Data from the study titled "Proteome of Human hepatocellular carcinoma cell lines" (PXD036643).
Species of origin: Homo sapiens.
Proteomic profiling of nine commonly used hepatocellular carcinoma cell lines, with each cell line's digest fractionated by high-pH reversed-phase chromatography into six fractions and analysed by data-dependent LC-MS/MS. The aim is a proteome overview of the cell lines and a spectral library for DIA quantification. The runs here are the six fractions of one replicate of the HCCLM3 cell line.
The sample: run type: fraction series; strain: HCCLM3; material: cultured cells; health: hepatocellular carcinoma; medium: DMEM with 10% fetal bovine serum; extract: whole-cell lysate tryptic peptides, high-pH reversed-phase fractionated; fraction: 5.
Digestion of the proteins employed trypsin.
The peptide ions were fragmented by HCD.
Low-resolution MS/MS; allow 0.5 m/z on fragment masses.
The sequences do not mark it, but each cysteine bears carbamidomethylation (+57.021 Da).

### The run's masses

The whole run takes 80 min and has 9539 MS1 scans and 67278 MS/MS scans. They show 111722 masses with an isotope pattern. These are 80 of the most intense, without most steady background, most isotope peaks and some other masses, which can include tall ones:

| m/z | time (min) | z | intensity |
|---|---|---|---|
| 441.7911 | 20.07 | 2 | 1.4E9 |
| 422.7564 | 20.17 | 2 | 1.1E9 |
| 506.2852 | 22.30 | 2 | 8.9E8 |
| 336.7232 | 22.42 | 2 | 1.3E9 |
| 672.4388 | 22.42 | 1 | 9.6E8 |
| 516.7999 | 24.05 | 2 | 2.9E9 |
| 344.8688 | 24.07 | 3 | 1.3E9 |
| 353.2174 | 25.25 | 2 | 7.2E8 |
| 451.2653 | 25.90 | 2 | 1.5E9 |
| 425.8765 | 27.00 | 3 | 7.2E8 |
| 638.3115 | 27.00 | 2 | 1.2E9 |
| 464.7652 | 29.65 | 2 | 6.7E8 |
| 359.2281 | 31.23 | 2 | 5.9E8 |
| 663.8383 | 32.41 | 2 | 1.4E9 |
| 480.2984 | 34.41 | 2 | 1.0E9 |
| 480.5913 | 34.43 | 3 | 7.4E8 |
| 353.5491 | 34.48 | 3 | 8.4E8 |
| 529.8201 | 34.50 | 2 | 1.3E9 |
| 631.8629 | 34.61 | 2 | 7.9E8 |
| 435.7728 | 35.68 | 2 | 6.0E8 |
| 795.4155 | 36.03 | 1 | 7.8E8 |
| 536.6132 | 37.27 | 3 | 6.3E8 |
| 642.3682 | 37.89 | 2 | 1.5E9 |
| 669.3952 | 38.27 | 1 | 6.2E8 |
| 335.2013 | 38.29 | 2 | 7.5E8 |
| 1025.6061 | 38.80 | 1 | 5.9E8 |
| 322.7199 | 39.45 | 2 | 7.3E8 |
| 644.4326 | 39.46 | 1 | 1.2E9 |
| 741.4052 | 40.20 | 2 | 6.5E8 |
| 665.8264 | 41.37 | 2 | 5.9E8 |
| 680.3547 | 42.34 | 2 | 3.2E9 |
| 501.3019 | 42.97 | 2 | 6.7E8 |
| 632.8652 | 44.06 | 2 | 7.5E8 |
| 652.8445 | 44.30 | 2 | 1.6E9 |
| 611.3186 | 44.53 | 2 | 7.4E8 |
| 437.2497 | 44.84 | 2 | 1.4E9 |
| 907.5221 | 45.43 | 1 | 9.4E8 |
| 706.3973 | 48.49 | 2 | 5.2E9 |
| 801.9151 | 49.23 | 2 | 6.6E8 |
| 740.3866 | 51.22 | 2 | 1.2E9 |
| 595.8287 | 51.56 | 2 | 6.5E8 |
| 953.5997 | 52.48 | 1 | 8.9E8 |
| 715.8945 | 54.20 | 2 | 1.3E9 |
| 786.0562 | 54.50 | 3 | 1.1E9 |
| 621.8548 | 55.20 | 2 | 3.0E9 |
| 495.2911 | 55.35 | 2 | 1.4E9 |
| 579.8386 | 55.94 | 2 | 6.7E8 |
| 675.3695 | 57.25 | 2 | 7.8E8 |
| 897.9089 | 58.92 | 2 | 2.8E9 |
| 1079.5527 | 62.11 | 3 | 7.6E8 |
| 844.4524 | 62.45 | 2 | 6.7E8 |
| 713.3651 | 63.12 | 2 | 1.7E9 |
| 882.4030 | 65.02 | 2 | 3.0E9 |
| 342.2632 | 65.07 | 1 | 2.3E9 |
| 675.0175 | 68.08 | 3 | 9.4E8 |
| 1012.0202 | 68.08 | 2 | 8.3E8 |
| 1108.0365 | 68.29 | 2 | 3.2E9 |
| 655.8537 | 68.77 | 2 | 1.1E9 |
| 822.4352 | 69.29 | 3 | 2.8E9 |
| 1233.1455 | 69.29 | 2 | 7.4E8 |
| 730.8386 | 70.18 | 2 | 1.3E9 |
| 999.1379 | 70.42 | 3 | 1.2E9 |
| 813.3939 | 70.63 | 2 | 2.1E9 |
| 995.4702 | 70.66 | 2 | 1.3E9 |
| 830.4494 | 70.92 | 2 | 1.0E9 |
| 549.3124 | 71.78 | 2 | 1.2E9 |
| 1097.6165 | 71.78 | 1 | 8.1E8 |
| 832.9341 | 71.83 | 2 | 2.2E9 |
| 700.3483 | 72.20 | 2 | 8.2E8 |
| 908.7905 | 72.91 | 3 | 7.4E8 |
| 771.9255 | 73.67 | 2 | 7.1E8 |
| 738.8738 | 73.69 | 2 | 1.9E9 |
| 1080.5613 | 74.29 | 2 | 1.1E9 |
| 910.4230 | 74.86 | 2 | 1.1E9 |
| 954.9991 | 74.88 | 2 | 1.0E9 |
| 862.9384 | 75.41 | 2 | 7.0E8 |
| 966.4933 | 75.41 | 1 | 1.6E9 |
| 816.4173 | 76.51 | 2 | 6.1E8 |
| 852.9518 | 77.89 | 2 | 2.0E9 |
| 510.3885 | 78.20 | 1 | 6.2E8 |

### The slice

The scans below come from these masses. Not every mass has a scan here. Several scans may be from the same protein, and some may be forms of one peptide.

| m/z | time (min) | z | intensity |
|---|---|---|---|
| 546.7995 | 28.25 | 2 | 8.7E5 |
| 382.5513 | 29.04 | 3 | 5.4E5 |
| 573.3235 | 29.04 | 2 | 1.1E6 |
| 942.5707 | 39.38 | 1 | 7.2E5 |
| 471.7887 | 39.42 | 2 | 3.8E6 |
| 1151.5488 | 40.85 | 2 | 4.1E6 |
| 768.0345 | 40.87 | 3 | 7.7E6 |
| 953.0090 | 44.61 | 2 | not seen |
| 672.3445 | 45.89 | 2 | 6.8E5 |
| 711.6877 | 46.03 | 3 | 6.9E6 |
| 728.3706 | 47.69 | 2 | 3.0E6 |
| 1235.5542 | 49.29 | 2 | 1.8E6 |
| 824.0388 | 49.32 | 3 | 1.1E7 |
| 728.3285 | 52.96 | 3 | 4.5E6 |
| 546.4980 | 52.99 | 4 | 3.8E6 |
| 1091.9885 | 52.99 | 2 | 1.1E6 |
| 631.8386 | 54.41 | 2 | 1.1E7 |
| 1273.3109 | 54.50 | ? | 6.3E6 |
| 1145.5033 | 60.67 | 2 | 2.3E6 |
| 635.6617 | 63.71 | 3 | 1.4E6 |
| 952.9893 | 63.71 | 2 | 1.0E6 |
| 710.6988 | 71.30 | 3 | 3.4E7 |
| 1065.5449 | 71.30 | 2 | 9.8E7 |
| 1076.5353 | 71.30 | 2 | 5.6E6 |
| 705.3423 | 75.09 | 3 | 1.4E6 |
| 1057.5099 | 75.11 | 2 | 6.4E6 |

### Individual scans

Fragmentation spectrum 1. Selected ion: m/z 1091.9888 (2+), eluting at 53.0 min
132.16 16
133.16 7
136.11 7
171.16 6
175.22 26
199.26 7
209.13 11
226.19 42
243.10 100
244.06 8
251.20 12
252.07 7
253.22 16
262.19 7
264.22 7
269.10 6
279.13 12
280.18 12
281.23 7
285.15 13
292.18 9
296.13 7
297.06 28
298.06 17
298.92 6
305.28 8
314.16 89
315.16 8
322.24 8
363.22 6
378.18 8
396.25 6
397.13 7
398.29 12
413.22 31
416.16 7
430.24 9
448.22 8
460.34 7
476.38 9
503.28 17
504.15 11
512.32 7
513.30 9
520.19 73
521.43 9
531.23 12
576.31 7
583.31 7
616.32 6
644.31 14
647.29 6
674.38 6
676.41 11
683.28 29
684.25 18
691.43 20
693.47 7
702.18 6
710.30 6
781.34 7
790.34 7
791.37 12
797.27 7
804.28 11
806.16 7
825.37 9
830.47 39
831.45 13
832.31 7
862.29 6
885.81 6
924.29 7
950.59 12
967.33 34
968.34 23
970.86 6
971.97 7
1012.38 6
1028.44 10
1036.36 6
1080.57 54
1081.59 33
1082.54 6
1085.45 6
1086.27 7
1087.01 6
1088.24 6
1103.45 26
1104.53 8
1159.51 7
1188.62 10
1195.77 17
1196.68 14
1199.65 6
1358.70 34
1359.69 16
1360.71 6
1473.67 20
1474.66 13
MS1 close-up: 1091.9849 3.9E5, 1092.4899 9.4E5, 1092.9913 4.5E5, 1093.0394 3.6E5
Explained peaks:
m/z 175.22: y1
m/z 322.24: y2
m/z 520.19: y4
m/z 683.28: y5
m/z 830.47: y6
m/z 967.33: y7
m/z 1080.57: y8
m/z 1358.70: y10
m/z 1473.67: y11
m/z 243.10: b2
m/z 314.16: b3
m/z 413.22: b4
m/z 710.30: b6
m/z 825.37: b7
m/z 1103.45: b9
m/z 503.28: y4-NH3
m/z 226.19: b2-NH3
m/z 296.13: b3-H2O
m/z 297.06: b3-NH3
m/z 396.25: b4-NH3
m/z 1085.45: b9-H2O
m/z 797.27: a7
m/z 136.11: Imm-Y
m/z 831.45: y6 13C
m/z 968.34: y7 13C
m/z 1081.59: y8 13C
m/z 1104.53: b9 13C
m/z 1359.69: y10 13C
m/z 1474.66: y11 13C
Peptide call: NQAVCHDYDIHFYPTFR [0.99]
Protein: Sulfhydryl oxidase 2 (QSOX2, Q6ZRP7)

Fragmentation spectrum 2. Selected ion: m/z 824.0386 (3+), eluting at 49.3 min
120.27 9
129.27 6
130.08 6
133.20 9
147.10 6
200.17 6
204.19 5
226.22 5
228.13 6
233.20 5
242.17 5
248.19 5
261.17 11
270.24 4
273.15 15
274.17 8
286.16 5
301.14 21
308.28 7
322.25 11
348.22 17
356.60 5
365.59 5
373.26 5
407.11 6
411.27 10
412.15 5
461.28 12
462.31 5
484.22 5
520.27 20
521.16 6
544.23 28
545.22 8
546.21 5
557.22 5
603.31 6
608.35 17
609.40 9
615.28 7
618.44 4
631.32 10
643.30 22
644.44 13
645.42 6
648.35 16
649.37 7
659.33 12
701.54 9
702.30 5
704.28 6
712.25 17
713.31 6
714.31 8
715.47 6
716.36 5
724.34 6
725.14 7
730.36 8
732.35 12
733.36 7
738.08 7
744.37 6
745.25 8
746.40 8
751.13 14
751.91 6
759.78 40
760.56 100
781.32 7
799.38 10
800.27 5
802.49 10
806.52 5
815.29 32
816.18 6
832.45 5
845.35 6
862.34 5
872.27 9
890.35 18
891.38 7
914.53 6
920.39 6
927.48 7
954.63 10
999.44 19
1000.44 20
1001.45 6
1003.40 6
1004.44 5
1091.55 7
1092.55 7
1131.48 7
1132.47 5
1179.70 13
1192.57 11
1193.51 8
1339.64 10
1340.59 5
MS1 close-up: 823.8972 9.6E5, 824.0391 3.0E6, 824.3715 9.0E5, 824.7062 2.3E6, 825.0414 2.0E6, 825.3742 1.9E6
Explained peaks:
m/z 147.10: y1
m/z 204.19: y2
m/z 261.17: y3
m/z 348.22: y4
m/z 461.28: y5
m/z 608.35: y6
m/z 373.26: y7++
m/z 832.45: y8
m/z 1091.55: y11
m/z 1192.57: y12
m/z 1339.64: y13
m/z 914.53: y17++
m/z 301.14: b2
m/z 544.23: b4
m/z 643.30: b5
m/z 322.25: b5++
m/z 730.36: b6
m/z 890.35: b7
m/z 1003.40: b8
m/z 1131.48: b9
m/z 130.08: y1-NH3
m/z 411.27: b3-H2O
m/z 712.25: b6-H2O
m/z 872.27: b7-H2O
m/z 273.15: a2
m/z 462.31: y5 13C
m/z 545.22: b4 13C
m/z 609.40: y6 13C
m/z 891.38: b7 13C
m/z 1132.47: b9 13C
m/z 1193.51: y12 13C
m/z 1340.59: y13 13C
Peptide call: HYQDVSCLQFTGDSSHFISGGK [0.99]
Protein: WD repeat-containing protein 18 (WDR18, Q9BV38)

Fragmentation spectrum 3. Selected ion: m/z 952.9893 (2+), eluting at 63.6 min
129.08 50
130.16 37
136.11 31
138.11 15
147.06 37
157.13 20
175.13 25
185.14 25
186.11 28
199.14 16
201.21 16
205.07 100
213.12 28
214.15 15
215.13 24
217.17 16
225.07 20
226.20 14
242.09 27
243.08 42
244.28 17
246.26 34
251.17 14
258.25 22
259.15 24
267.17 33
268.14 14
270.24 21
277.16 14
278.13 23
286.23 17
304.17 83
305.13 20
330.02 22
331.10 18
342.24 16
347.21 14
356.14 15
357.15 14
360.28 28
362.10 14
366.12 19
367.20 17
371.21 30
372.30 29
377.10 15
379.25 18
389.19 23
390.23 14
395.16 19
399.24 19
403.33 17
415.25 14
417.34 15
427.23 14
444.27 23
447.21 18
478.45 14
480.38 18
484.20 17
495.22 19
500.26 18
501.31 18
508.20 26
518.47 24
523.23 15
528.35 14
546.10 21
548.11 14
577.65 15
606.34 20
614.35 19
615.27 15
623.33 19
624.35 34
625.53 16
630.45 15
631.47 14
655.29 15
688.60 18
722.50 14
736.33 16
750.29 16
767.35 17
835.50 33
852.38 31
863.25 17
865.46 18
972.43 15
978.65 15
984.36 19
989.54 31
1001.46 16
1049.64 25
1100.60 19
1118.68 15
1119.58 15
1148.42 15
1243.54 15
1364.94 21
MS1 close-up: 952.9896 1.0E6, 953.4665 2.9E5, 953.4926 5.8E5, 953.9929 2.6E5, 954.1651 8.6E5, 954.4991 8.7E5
Explained peaks:
m/z 147.06: y1
m/z 246.26: y2
m/z 360.28: y3
m/z 523.23: y4
m/z 624.35: y5
m/z 852.38: y7
m/z 989.54: y8
m/z 495.22: y8++
m/z 1118.68: y9
m/z 205.07: b2
m/z 304.17: b3
m/z 417.34: b4
m/z 129.08: y1-H2O
m/z 342.24: y3-H2O
m/z 606.34: y5-H2O
m/z 286.23: b3-H2O
m/z 399.24: b4-H2O
m/z 528.35: b5-H2O
m/z 389.19: a4
m/z 136.11: Imm-Y
m/z 625.53: y5 13C
Peptide call: FGVLELQEHLDTYNVK [0.99]
Protein: Protein furry homolog-like (FRYL, O94915)

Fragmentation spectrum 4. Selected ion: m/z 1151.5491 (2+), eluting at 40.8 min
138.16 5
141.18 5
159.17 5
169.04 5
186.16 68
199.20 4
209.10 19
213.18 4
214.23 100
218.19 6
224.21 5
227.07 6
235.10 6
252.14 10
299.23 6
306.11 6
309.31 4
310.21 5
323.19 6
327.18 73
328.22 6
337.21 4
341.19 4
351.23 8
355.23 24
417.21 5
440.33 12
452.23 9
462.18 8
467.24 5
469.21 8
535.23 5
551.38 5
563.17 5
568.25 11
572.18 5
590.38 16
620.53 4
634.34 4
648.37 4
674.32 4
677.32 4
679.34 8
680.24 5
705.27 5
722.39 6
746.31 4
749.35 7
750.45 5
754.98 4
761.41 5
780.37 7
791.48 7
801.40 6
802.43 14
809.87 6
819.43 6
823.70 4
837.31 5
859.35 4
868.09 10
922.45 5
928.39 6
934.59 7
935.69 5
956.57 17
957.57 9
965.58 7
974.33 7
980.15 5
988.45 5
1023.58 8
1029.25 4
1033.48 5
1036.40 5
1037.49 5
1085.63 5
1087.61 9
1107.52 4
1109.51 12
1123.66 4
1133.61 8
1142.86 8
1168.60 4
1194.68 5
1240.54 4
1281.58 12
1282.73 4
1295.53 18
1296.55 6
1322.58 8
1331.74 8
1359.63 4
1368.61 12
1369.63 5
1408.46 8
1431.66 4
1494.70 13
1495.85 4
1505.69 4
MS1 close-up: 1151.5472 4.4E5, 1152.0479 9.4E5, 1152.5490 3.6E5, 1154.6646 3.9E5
Explained peaks:
m/z 218.19: y2
m/z 355.23: y3
m/z 469.21: y4
m/z 568.25: y5
m/z 705.27: y6
m/z 802.43: y7
m/z 1194.68: y10
m/z 1281.58: y11
m/z 1368.61: y12
m/z 1505.69: y13
m/z 988.45: y17++
m/z 214.23: b2
m/z 327.18: b3
m/z 440.33: b4
m/z 934.59: b8
m/z 868.09: b15++
m/z 337.21: y3-H2O
m/z 452.23: y4-NH3
m/z 551.38: y5-NH3
m/z 309.31: b3-H2O
m/z 310.21: b3-NH3
m/z 780.37: b7-NH3
m/z 186.16: a2
m/z 299.23: a3
m/z 159.17: Imm-W
m/z 935.69: b8 13C
m/z 1282.73: y11 13C
m/z 1369.63: y12 13C
Peptide call: NVIIWGNHSSTQYPDVNHAK + a sodium ion in place of a proton (+21.982 Da) (site open) [0.90]
Protein: Malate dehydrogenase, cytoplasmic (MDH1, P40925)

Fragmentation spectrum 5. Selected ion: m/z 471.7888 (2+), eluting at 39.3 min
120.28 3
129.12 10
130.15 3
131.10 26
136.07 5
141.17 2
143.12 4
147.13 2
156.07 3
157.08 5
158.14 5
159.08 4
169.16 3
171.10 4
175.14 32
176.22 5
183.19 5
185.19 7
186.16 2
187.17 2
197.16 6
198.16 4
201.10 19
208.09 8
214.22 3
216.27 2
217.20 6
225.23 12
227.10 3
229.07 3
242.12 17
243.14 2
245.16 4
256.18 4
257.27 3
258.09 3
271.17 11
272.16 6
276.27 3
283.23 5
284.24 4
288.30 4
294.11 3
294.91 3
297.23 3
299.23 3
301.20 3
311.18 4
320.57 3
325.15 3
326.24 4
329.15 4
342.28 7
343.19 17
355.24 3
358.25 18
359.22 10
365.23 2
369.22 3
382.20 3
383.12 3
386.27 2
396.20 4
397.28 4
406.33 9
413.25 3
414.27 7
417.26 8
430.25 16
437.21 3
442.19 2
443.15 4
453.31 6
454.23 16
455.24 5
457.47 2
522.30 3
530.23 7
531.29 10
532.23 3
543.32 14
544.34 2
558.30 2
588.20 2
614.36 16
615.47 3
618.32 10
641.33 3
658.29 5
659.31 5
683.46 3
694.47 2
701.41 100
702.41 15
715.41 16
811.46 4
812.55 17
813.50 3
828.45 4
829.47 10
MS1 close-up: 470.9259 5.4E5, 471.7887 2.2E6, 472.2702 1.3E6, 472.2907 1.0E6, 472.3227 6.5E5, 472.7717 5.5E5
Explained peaks:
m/z 175.14: y1
m/z 359.22: y3
m/z 430.25: y4
m/z 543.32: y5
m/z 614.36: y6
m/z 701.41: y7
m/z 829.47: y8
m/z 242.12: b2
m/z 329.15: b3
m/z 157.08: y1-H2O
m/z 271.17: y2-NH3
m/z 413.25: y4-NH3
m/z 811.46: y8-H2O
m/z 406.33: y8-H2O++
m/z 225.23: b2-NH3
m/z 311.18: b3-H2O
m/z 382.20: b4-H2O
m/z 214.22: a2
m/z 301.20: a3
m/z 544.34: y5 13C
m/z 615.47: y6 13C
m/z 702.41: y7 13C
Peptide call: LQSALAAIR [0.99]
Protein: Interleukin enhancer-binding factor 2 (ILF2, Q12905)

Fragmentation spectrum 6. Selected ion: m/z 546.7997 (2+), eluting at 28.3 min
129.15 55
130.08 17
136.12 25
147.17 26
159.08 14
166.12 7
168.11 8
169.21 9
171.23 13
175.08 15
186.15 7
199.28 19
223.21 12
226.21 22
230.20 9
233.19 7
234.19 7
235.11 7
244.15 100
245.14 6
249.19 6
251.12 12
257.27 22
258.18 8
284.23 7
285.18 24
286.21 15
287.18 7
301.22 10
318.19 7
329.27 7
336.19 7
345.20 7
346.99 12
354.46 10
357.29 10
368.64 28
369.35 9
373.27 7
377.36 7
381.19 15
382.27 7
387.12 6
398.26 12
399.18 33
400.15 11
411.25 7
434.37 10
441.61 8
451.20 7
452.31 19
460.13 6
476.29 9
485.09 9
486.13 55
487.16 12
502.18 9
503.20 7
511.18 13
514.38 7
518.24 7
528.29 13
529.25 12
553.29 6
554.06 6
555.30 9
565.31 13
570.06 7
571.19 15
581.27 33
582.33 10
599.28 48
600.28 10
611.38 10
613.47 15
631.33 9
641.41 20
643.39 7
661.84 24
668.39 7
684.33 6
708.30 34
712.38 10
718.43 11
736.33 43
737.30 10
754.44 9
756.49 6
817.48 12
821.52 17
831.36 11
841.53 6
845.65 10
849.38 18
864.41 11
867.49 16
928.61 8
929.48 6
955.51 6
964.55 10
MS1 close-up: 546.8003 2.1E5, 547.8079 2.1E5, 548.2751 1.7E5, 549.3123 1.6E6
Explained peaks:
m/z 147.17: y1
m/z 244.15: y2
m/z 357.29: y3
m/z 955.51: y8
m/z 285.18: b2
m/z 399.18: b3
m/z 486.13: b4
m/z 599.28: b5
m/z 736.33: b6
m/z 849.38: b7
m/z 129.15: y1-H2O
m/z 381.19: b3-H2O
m/z 581.27: b5-H2O
m/z 718.43: b6-H2O
m/z 831.36: b7-H2O
m/z 400.15: b3 13C
m/z 487.16: b4 13C
m/z 582.33: b5-H2O 13C
m/z 600.28: b5 13C
m/z 737.30: b6 13C
Peptide call: HFNSLHIPK [0.99]
Protein: Ribosome biogenesis protein BMS1 homolog (BMS1, Q14692)

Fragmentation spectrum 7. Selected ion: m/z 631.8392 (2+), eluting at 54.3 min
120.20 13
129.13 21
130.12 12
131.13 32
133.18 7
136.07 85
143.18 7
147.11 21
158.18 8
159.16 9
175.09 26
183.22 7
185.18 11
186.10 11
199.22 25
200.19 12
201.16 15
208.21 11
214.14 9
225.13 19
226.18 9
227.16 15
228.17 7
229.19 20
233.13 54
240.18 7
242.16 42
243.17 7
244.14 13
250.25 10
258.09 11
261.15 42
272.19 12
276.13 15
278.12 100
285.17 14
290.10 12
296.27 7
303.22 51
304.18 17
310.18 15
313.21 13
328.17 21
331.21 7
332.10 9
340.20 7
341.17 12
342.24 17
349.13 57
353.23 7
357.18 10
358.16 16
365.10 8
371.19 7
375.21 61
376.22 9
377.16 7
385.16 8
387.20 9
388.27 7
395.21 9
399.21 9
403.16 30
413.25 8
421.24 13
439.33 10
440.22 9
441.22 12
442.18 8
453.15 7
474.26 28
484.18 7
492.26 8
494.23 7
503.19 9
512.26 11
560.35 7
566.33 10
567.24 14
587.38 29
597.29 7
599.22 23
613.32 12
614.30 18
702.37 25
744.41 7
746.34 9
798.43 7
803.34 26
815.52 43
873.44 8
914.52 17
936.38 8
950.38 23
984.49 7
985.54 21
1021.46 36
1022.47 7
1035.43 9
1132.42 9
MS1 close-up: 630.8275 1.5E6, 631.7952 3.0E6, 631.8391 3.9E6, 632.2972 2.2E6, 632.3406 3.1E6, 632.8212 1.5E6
Explained peaks:
m/z 147.11: y1
m/z 261.15: y2
m/z 375.21: y3
m/z 474.26: y4
m/z 587.38: y5
m/z 702.37: y6
m/z 815.52: y7
m/z 914.52: y8
m/z 985.54: y9
m/z 278.12: b2
m/z 349.13: b3
m/z 129.13: y1-H2O
m/z 244.14: y2-NH3
m/z 357.18: y3-H2O
m/z 358.16: y3-NH3
m/z 798.43: y7-NH3
m/z 331.21: b3-H2O
m/z 332.10: b3-NH3
m/z 984.49: b9-H2O
m/z 376.22: y3 13C
Peptide call: YNAVLDLVNNK [0.99]
Protein: Sulfhydryl oxidase 2 (QSOX2, Q6ZRP7)

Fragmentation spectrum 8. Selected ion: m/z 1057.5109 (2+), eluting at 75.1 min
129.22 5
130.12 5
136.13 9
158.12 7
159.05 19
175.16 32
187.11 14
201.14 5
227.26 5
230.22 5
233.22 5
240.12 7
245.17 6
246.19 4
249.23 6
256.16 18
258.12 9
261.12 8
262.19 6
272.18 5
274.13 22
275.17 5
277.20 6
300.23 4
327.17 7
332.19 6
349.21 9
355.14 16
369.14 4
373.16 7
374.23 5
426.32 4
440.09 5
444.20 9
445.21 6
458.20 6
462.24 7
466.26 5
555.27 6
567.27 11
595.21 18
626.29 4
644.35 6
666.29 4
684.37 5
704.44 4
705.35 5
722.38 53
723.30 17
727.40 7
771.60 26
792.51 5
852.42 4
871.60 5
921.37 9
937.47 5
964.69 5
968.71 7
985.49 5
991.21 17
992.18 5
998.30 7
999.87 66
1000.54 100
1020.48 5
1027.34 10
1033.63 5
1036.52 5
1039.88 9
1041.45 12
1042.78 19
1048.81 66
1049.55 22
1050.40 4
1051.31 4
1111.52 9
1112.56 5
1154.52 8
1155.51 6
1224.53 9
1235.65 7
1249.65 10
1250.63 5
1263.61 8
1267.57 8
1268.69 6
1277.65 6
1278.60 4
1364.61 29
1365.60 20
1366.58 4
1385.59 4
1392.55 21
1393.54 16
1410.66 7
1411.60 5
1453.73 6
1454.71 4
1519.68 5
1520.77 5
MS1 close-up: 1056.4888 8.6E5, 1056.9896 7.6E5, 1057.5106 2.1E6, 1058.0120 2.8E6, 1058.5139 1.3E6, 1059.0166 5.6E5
Explained peaks:
m/z 175.16: y1
m/z 262.19: y2
m/z 349.21: y3
m/z 462.24: y4
m/z 722.38: y6
m/z 1036.52: y9
m/z 921.37: y16++
m/z 999.87: y18++
m/z 187.11: b2
m/z 274.13: b3
m/z 373.16: b4
m/z 444.20: b5
m/z 595.21: b6
m/z 666.29: b7
m/z 852.42: b8
m/z 1263.61: b12
m/z 1392.55: b13
m/z 158.12: y1-NH3
m/z 245.17: y2-NH3
m/z 332.19: y3-NH3
m/z 704.44: y6-H2O
m/z 705.35: y6-NH3
m/z 991.21: y18-H2O++
m/z 256.16: b3-H2O
m/z 355.14: b4-H2O
m/z 426.32: b5-H2O
m/z 567.27: a6
m/z 937.47: a9
m/z 1235.65: a12
m/z 1364.61: a13
m/z 1048.81: precursor-H2O++
m/z 136.13: Imm-Y
m/z 723.30: y6 13C
m/z 1393.54: b13 13C
Peptide call: DASVAEAWLLGQEPYLSSR plus a sodium ion in place of a proton (+21.982 Da), site not determined [0.90]
Protein: Spectrin beta chain, non-erythrocytic 1 (SPTBN1, Q01082)

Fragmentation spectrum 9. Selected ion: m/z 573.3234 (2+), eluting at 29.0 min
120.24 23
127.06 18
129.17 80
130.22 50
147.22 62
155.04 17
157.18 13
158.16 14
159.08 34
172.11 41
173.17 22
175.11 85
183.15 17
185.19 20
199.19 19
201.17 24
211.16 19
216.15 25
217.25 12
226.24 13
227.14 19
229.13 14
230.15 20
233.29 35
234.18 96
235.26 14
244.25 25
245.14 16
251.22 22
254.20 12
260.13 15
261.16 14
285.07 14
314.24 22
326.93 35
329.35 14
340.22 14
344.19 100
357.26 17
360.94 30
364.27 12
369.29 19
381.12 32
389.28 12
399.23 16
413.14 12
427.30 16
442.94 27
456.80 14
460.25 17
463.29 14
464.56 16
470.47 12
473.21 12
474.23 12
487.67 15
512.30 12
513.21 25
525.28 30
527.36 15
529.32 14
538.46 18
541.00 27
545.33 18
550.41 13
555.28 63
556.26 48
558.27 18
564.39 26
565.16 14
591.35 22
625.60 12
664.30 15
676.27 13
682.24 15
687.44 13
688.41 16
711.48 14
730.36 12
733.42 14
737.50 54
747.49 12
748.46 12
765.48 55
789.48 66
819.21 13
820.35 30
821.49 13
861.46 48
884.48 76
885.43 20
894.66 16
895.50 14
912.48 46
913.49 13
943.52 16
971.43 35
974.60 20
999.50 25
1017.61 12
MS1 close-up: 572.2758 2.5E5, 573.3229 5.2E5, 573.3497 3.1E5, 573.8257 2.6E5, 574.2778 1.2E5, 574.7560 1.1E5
Explained peaks:
m/z 147.22: y1
m/z 234.18: y2
m/z 381.12: y3
m/z 591.35: y5
m/z 747.49: y6
m/z 861.46: y7
m/z 974.60: y8
m/z 172.11: b2
m/z 285.07: b3
m/z 399.23: b4
m/z 555.28: b5
m/z 326.93: b6++
m/z 765.48: b7
m/z 912.48: b8
m/z 999.50: b9
m/z 129.17: y1-H2O
m/z 216.15: y2-H2O
m/z 155.04: b2-NH3
m/z 564.39: precursor-H2O++
m/z 913.49: b8 13C
Peptide call: GNLNRPIFSK [0.99]
Protein: Midasin (MDN1, Q9NU22)

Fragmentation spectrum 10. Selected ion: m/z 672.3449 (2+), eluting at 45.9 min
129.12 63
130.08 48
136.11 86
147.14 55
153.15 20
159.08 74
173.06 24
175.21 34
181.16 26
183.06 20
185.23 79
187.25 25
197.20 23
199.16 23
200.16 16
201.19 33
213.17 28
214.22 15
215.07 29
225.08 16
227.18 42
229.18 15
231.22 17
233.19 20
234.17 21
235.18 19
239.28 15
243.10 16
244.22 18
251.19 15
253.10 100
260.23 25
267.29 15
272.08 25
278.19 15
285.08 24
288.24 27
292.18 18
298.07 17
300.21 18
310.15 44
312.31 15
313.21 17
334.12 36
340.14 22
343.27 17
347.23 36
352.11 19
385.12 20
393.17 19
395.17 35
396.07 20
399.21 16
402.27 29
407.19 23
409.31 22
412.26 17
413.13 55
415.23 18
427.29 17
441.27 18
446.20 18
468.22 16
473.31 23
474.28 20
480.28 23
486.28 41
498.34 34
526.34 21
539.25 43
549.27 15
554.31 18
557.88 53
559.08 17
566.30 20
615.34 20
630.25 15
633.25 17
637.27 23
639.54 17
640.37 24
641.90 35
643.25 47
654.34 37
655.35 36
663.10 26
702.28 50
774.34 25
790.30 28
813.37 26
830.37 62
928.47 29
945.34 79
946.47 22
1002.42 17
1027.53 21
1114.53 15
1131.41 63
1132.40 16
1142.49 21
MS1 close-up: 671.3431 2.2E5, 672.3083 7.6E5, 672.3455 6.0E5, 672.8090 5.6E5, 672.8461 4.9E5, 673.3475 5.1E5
Explained peaks:
m/z 175.21: y1
m/z 288.24: y2
m/z 402.27: y3
m/z 539.25: y4
m/z 702.28: y5
m/z 830.37: y6
m/z 945.34: y7
m/z 473.31: y7++
m/z 1131.41: y8
m/z 566.30: y8++
m/z 213.17: b2
m/z 399.21: b3
m/z 385.12: y3-NH3
m/z 136.11: Imm-Y
m/z 159.08: Imm-W
m/z 946.47: y7 13C
m/z 1132.40: y8 13C
Peptide call: VLWDQYHNLR [0.99]
Protein: Membrane-bound transcription factor site-1 protease (MBTPS1, Q14703)

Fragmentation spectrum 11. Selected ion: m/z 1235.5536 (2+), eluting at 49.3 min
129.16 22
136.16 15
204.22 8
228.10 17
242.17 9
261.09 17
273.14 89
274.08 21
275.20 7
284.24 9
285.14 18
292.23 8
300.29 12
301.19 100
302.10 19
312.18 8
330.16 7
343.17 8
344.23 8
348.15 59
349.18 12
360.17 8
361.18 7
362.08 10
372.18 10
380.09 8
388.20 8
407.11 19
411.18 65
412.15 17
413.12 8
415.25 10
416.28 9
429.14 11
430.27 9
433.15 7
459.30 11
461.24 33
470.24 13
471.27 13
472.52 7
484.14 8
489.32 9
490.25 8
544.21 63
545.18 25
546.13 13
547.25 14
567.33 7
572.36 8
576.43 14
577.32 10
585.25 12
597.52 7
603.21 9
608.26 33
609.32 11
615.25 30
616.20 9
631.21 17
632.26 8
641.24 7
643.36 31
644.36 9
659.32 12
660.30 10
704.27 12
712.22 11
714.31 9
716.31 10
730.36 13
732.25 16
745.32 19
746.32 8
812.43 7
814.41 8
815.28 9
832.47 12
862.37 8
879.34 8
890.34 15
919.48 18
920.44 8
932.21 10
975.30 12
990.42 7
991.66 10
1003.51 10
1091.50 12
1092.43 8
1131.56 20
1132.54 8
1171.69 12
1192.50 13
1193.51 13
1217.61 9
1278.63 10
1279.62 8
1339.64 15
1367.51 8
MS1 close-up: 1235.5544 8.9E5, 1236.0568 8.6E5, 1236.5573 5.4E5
The same neutral mass as scan 2, at another charge and at about the same time. The peaks in common include that scan's y3, y4, y5, y6, y8, y11, y12 and y13.
Explained peaks:
m/z 204.22: y2
m/z 261.09: y3
m/z 348.15: y4
m/z 461.24: y5
m/z 608.26: y6
m/z 745.32: y7
m/z 832.47: y8
m/z 919.48: y9
m/z 1091.50: y11
m/z 1192.50: y12
m/z 1339.64: y13
m/z 301.19: b2
m/z 429.14: b3
m/z 544.21: b4
m/z 643.36: b5
m/z 730.36: b6
m/z 890.34: b7
m/z 1003.51: b8
m/z 1131.56: b9
m/z 1278.63: b10
m/z 129.16: y1-H2O
m/z 330.16: y4-H2O
m/z 814.41: y8-H2O
m/z 411.18: b3-H2O
m/z 712.22: b6-H2O
m/z 273.14: a2
m/z 615.25: a5
m/z 862.37: a7
m/z 975.30: a8
m/z 136.16: Imm-Y
m/z 545.18: b4 13C
m/z 609.32: y6 13C
m/z 644.36: b5 13C
m/z 746.32: y7 13C
m/z 920.44: y9 13C
m/z 1092.43: y11 13C
m/z 1132.54: b9 13C
m/z 1279.62: b10 13C
Peptide call: HYQDVSCLQFTGDSSHFISGGK [0.99]
Protein: WD repeat-containing protein 18 (WDR18, Q9BV38)

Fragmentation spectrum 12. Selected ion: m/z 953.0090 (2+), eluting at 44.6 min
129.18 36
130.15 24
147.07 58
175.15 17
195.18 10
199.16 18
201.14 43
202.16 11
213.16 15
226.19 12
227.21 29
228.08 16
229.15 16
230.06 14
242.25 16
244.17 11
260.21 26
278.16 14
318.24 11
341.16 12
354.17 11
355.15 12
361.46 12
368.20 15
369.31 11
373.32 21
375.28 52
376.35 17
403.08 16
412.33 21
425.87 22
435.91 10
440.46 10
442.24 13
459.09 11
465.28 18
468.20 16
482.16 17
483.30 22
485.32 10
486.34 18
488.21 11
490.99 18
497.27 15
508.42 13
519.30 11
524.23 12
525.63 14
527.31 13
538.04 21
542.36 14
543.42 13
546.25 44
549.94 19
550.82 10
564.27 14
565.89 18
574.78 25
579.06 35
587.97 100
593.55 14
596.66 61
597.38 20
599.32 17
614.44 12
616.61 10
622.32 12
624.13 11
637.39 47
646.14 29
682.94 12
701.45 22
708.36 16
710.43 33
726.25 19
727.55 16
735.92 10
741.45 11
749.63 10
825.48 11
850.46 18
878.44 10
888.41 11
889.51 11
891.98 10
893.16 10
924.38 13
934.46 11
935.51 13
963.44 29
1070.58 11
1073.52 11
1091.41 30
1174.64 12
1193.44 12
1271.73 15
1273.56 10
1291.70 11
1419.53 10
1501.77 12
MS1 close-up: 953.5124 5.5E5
Explained peaks:
m/z 147.07: y1
m/z 260.21: y2
m/z 373.32: y3
m/z 486.34: y4
m/z 614.44: y5
m/z 542.36: b5
m/z 599.32: b6
m/z 963.44: b9
m/z 1091.41: b10
m/z 546.25: b10++
m/z 1291.70: b12
m/z 710.43: b13++
m/z 129.18: y1-H2O
m/z 242.25: y2-H2O
m/z 597.38: y5-NH3
m/z 524.23: b5-H2O
m/z 1073.52: b10-H2O
m/z 1273.56: b12-H2O
m/z 708.36: a7
Peptide call: TSTDHGHNLQTVQLLIK [0.99]
Protein: Spectrin beta chain, non-erythrocytic 1 (SPTBN1, Q01082)

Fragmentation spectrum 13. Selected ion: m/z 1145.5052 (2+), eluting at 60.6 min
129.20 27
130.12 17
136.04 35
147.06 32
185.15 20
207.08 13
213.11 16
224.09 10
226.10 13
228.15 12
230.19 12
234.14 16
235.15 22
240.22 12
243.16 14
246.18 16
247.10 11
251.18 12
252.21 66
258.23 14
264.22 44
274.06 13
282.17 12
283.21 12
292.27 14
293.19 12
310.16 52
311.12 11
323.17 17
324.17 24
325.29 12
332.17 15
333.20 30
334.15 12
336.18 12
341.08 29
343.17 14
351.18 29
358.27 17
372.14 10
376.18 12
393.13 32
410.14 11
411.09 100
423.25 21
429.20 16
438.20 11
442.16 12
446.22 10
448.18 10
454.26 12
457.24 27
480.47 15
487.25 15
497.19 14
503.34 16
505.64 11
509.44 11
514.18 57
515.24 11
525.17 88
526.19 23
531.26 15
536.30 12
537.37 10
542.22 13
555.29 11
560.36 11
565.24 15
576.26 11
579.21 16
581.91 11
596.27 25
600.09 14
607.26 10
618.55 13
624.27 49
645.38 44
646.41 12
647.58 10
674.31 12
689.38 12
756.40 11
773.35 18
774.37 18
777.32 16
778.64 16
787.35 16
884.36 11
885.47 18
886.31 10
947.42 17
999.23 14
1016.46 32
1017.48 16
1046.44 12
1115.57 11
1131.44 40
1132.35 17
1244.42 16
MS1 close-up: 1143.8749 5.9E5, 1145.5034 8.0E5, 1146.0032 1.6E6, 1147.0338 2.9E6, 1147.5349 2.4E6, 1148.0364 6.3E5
Explained peaks:
m/z 147.06: y1
m/z 310.16: y2
m/z 457.24: y3
m/z 514.18: y4
m/z 645.38: y5
m/z 774.37: y6
m/z 1016.46: y8
m/z 1131.44: y9
m/z 1244.42: y10
m/z 274.06: b2
m/z 411.09: b3
m/z 525.17: b4
m/z 624.27: b5
m/z 787.35: b6
m/z 947.42: b7
m/z 1046.44: b8
m/z 884.36: y7-H2O
m/z 393.13: b3-H2O
m/z 607.26: b5-NH3
m/z 246.18: a2
m/z 596.27: a5
m/z 497.19: a4 or y4-NH3
m/z 136.04: Imm-Y
m/z 515.24: y4 13C
m/z 526.19: b4 13C
m/z 646.41: y5 13C
m/z 1017.48: y8 13C
m/z 1132.35: y9 13C
Peptide call: SWHNVYCVIN(deam)NQEMGFYK [0.65]; alternatively SWHNVYCVINN(deam)QEMGFYK [0.25]
The fragments leave the site open.
Protein: Spectrin beta chain, non-erythrocytic 1 (SPTBN1, Q01082)

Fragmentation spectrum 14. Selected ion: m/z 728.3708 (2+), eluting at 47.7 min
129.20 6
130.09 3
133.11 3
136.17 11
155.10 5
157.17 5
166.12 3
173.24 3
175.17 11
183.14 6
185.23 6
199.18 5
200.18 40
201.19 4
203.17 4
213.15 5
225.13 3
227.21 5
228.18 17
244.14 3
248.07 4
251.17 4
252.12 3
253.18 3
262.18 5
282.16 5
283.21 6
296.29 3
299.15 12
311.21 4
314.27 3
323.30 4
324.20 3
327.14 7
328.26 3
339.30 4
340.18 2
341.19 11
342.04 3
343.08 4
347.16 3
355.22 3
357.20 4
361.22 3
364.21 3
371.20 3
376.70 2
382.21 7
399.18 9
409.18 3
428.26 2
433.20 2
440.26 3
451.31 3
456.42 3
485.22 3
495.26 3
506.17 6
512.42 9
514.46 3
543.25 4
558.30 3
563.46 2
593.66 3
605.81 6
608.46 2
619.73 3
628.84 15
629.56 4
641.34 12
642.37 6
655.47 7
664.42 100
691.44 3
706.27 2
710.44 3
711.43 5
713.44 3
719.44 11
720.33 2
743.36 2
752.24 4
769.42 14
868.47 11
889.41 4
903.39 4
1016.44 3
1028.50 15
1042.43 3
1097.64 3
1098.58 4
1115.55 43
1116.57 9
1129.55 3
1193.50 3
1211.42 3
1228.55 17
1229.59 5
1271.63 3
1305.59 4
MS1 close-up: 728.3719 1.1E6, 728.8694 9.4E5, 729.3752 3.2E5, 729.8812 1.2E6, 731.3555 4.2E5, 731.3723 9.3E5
Explained peaks:
m/z 175.17: y1
m/z 262.18: y2
m/z 399.18: y3
m/z 512.42: y4
m/z 641.34: y5
m/z 769.42: y6
m/z 868.47: y7
m/z 1028.50: y8
m/z 1115.55: y9
m/z 1228.55: y10
m/z 228.18: b2
m/z 341.19: b3
m/z 428.26: b4
m/z 157.17: y1-H2O
m/z 244.14: y2-H2O
m/z 382.21: y3-NH3
m/z 495.26: y4-NH3
m/z 323.30: b3-H2O
m/z 200.18: a2
m/z 719.44: precursor-H2O++
m/z 642.37: y5 13C
m/z 1116.57: y9 13C
m/z 1229.59: y10 13C
Peptide call: NLLSCVQEIHSR [0.99]
Protein: Midasin (MDN1, Q9NU22)

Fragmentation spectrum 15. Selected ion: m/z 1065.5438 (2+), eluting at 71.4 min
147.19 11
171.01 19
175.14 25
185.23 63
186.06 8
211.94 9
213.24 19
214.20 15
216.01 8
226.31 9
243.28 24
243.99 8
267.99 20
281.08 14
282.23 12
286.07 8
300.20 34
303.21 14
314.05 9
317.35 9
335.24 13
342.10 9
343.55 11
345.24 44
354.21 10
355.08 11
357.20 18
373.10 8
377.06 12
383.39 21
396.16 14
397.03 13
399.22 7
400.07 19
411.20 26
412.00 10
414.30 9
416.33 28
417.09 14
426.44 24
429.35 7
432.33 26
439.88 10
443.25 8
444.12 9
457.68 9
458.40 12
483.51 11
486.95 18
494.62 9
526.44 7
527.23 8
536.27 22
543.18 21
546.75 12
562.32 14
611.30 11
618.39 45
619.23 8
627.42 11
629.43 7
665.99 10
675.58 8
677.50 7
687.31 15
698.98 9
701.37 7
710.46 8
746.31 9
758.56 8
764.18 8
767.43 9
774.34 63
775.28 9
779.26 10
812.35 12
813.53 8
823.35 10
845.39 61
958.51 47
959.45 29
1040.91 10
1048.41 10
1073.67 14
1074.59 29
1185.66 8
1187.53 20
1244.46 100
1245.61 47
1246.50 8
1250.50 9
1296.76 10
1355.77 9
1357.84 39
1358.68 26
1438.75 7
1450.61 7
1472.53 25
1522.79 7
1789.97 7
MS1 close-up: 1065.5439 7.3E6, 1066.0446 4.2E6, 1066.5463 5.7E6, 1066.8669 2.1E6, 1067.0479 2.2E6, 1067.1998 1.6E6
Explained peaks:
m/z 175.14: y1
m/z 303.21: y2
m/z 416.33: y3
m/z 618.39: y5
m/z 774.34: y7
m/z 845.39: y8
m/z 958.51: y9
m/z 1073.67: y10
m/z 1187.53: y11
m/z 1244.46: y12
m/z 1357.84: y13
m/z 1472.53: y14
m/z 213.24: b2
m/z 342.10: b3
m/z 429.35: b4
m/z 286.07: y2-NH3
m/z 399.22: y3-NH3
m/z 411.20: b4-H2O
m/z 185.23: a2
m/z 314.05: a3
m/z 619.23: y5 13C
m/z 775.28: y7 13C
m/z 959.45: y9 13C
m/z 1245.61: y12 13C
m/z 1358.68: y13 13C
Peptide call: VIESTQDLGNDLAGVMALQR [0.99]
Protein: Spectrin beta chain, non-erythrocytic 1 (SPTBN1, Q01082)

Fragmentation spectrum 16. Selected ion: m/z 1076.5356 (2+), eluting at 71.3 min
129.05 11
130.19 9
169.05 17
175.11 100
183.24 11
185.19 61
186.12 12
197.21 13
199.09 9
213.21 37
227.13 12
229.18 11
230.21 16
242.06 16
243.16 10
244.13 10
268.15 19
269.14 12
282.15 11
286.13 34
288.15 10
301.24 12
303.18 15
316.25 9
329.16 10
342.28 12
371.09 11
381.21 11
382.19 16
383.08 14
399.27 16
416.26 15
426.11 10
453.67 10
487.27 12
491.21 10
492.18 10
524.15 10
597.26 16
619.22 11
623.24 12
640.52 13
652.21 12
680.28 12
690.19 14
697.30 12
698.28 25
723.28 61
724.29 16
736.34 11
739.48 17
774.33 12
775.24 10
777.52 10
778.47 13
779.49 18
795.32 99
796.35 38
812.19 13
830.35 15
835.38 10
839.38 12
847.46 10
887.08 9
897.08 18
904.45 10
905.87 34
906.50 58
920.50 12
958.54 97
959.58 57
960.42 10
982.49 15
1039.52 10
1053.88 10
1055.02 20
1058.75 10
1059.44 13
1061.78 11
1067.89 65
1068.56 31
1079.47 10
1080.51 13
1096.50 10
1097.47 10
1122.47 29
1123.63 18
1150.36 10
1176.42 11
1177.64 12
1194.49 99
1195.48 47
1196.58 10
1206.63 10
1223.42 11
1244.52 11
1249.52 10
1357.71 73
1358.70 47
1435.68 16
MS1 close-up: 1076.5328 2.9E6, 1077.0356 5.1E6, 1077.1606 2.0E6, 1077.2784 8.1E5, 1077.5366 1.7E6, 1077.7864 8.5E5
Compared with scan 15, the neutral mass is about 21.98 Da heavier. The peaks in common include scan 15's b3, y1, y2, y3, y7, y9, y12 and y13.
Explained peaks:
m/z 175.11: y1
m/z 303.18: y2
m/z 416.26: y3
m/z 487.27: y4
m/z 774.33: y7
m/z 958.54: y9
m/z 1244.52: y12
m/z 1357.71: y13
m/z 905.87: y17++
m/z 213.21: b2
m/z 342.28: b3
m/z 795.32: b7
m/z 1079.47: b10
m/z 1194.49: b11
m/z 1435.68: b14
m/z 286.13: y2-NH3
m/z 399.27: y3-NH3
m/z 1176.42: b11-H2O
m/z 185.19: a2
m/z 1067.89: precursor-H2O++
m/z 796.35: b7 13C
m/z 959.58: y9 13C
m/z 1195.48: b11 13C
m/z 1358.70: y13 13C
Peptide call: VIESTQDLGNDLAGVMALQR and a sodium ion in place of a proton (+21.982 Da), position not fixed by the fragments [0.90]
Protein: Spectrin beta chain, non-erythrocytic 1 (SPTBN1, Q01082)

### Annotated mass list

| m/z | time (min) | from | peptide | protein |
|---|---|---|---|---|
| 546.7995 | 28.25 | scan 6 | HFNSLHIPK | BMS1 |
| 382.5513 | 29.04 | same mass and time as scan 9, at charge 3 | GNLNRPIFSK | MDN1 |
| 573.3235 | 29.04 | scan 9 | GNLNRPIFSK | MDN1 |
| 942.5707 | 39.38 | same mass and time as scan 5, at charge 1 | LQSALAAIR | ILF2 |
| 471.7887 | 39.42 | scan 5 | LQSALAAIR | ILF2 |
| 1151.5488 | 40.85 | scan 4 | NVIIWGNHSSTQYPDVNHAK and a sodium ion in place of a proton (+21.982 Da), position not fixed by the fragments | MDH1 |
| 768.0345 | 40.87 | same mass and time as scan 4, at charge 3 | NVIIWGNHSSTQYPDVNHAK with a sodium ion in place of a proton (+21.982 Da); the site is not settled | MDH1 |
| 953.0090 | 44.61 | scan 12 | TSTDHGHNLQTVQLLIK | SPTBN1 |
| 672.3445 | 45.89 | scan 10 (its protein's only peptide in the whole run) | VLWDQYHNLR | MBTPS1 (rests on one peptide) |
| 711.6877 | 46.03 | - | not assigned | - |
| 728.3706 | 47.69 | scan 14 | NLLSCVQEIHSR | MDN1 |
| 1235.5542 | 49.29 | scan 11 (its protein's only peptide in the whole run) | HYQDVSCLQFTGDSSHFISGGK | WDR18 (rests on one peptide) |
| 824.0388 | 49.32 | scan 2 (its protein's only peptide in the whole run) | HYQDVSCLQFTGDSSHFISGGK | WDR18 (rests on one peptide) |
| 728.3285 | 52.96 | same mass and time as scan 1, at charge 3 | NQAVCHDYDIHFYPTFR | QSOX2 |
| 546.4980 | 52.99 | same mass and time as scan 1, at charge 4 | NQAVCHDYDIHFYPTFR | QSOX2 |
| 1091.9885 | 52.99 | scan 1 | NQAVCHDYDIHFYPTFR | QSOX2 |
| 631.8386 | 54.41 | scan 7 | YNAVLDLVNNK | QSOX2 |
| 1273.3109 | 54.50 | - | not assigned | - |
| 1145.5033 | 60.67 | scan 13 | SWHNVYCVIN(deam)NQEMGFYK (site uncertain) | SPTBN1 |
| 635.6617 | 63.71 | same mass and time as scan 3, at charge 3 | FGVLELQEHLDTYNVK | FRYL |
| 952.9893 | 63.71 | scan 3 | FGVLELQEHLDTYNVK | FRYL |
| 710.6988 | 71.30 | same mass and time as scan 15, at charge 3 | VIESTQDLGNDLAGVMALQR | SPTBN1 |
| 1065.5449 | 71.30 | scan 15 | VIESTQDLGNDLAGVMALQR | SPTBN1 |
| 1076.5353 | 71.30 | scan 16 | VIESTQDLGNDLAGVMALQR plus a sodium ion in place of a proton (+21.982 Da), site not determined | SPTBN1 |
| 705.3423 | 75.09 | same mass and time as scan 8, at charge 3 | DASVAEAWLLGQEPYLSSR + a sodium ion in place of a proton (+21.982 Da) (site open) | SPTBN1 |
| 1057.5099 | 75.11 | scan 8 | DASVAEAWLLGQEPYLSSR, carrying a sodium ion in place of a proton (+21.982 Da) at an undetermined site | SPTBN1 |

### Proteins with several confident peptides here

- Scans 1 and 7: 2 peptides of Sulfhydryl oxidase 2 (QSOX2, Q6ZRP7). These scans cover residues 127-143 and 391-401 of its 698 residues.
- Scans 8, 12, 13, 15 and 16: 4 peptides of Spectrin beta chain, non-erythrocytic 1 (SPTBN1, Q01082). These scans cover residues 977-996, 1509-1525, 2025-2043 and 2221-2238 of its 2364 residues.
- Scans 9 and 14: 2 peptides of Midasin (MDN1, Q9NU22). These scans cover residues 3059-3068 and 4255-4266 of its 5596 residues.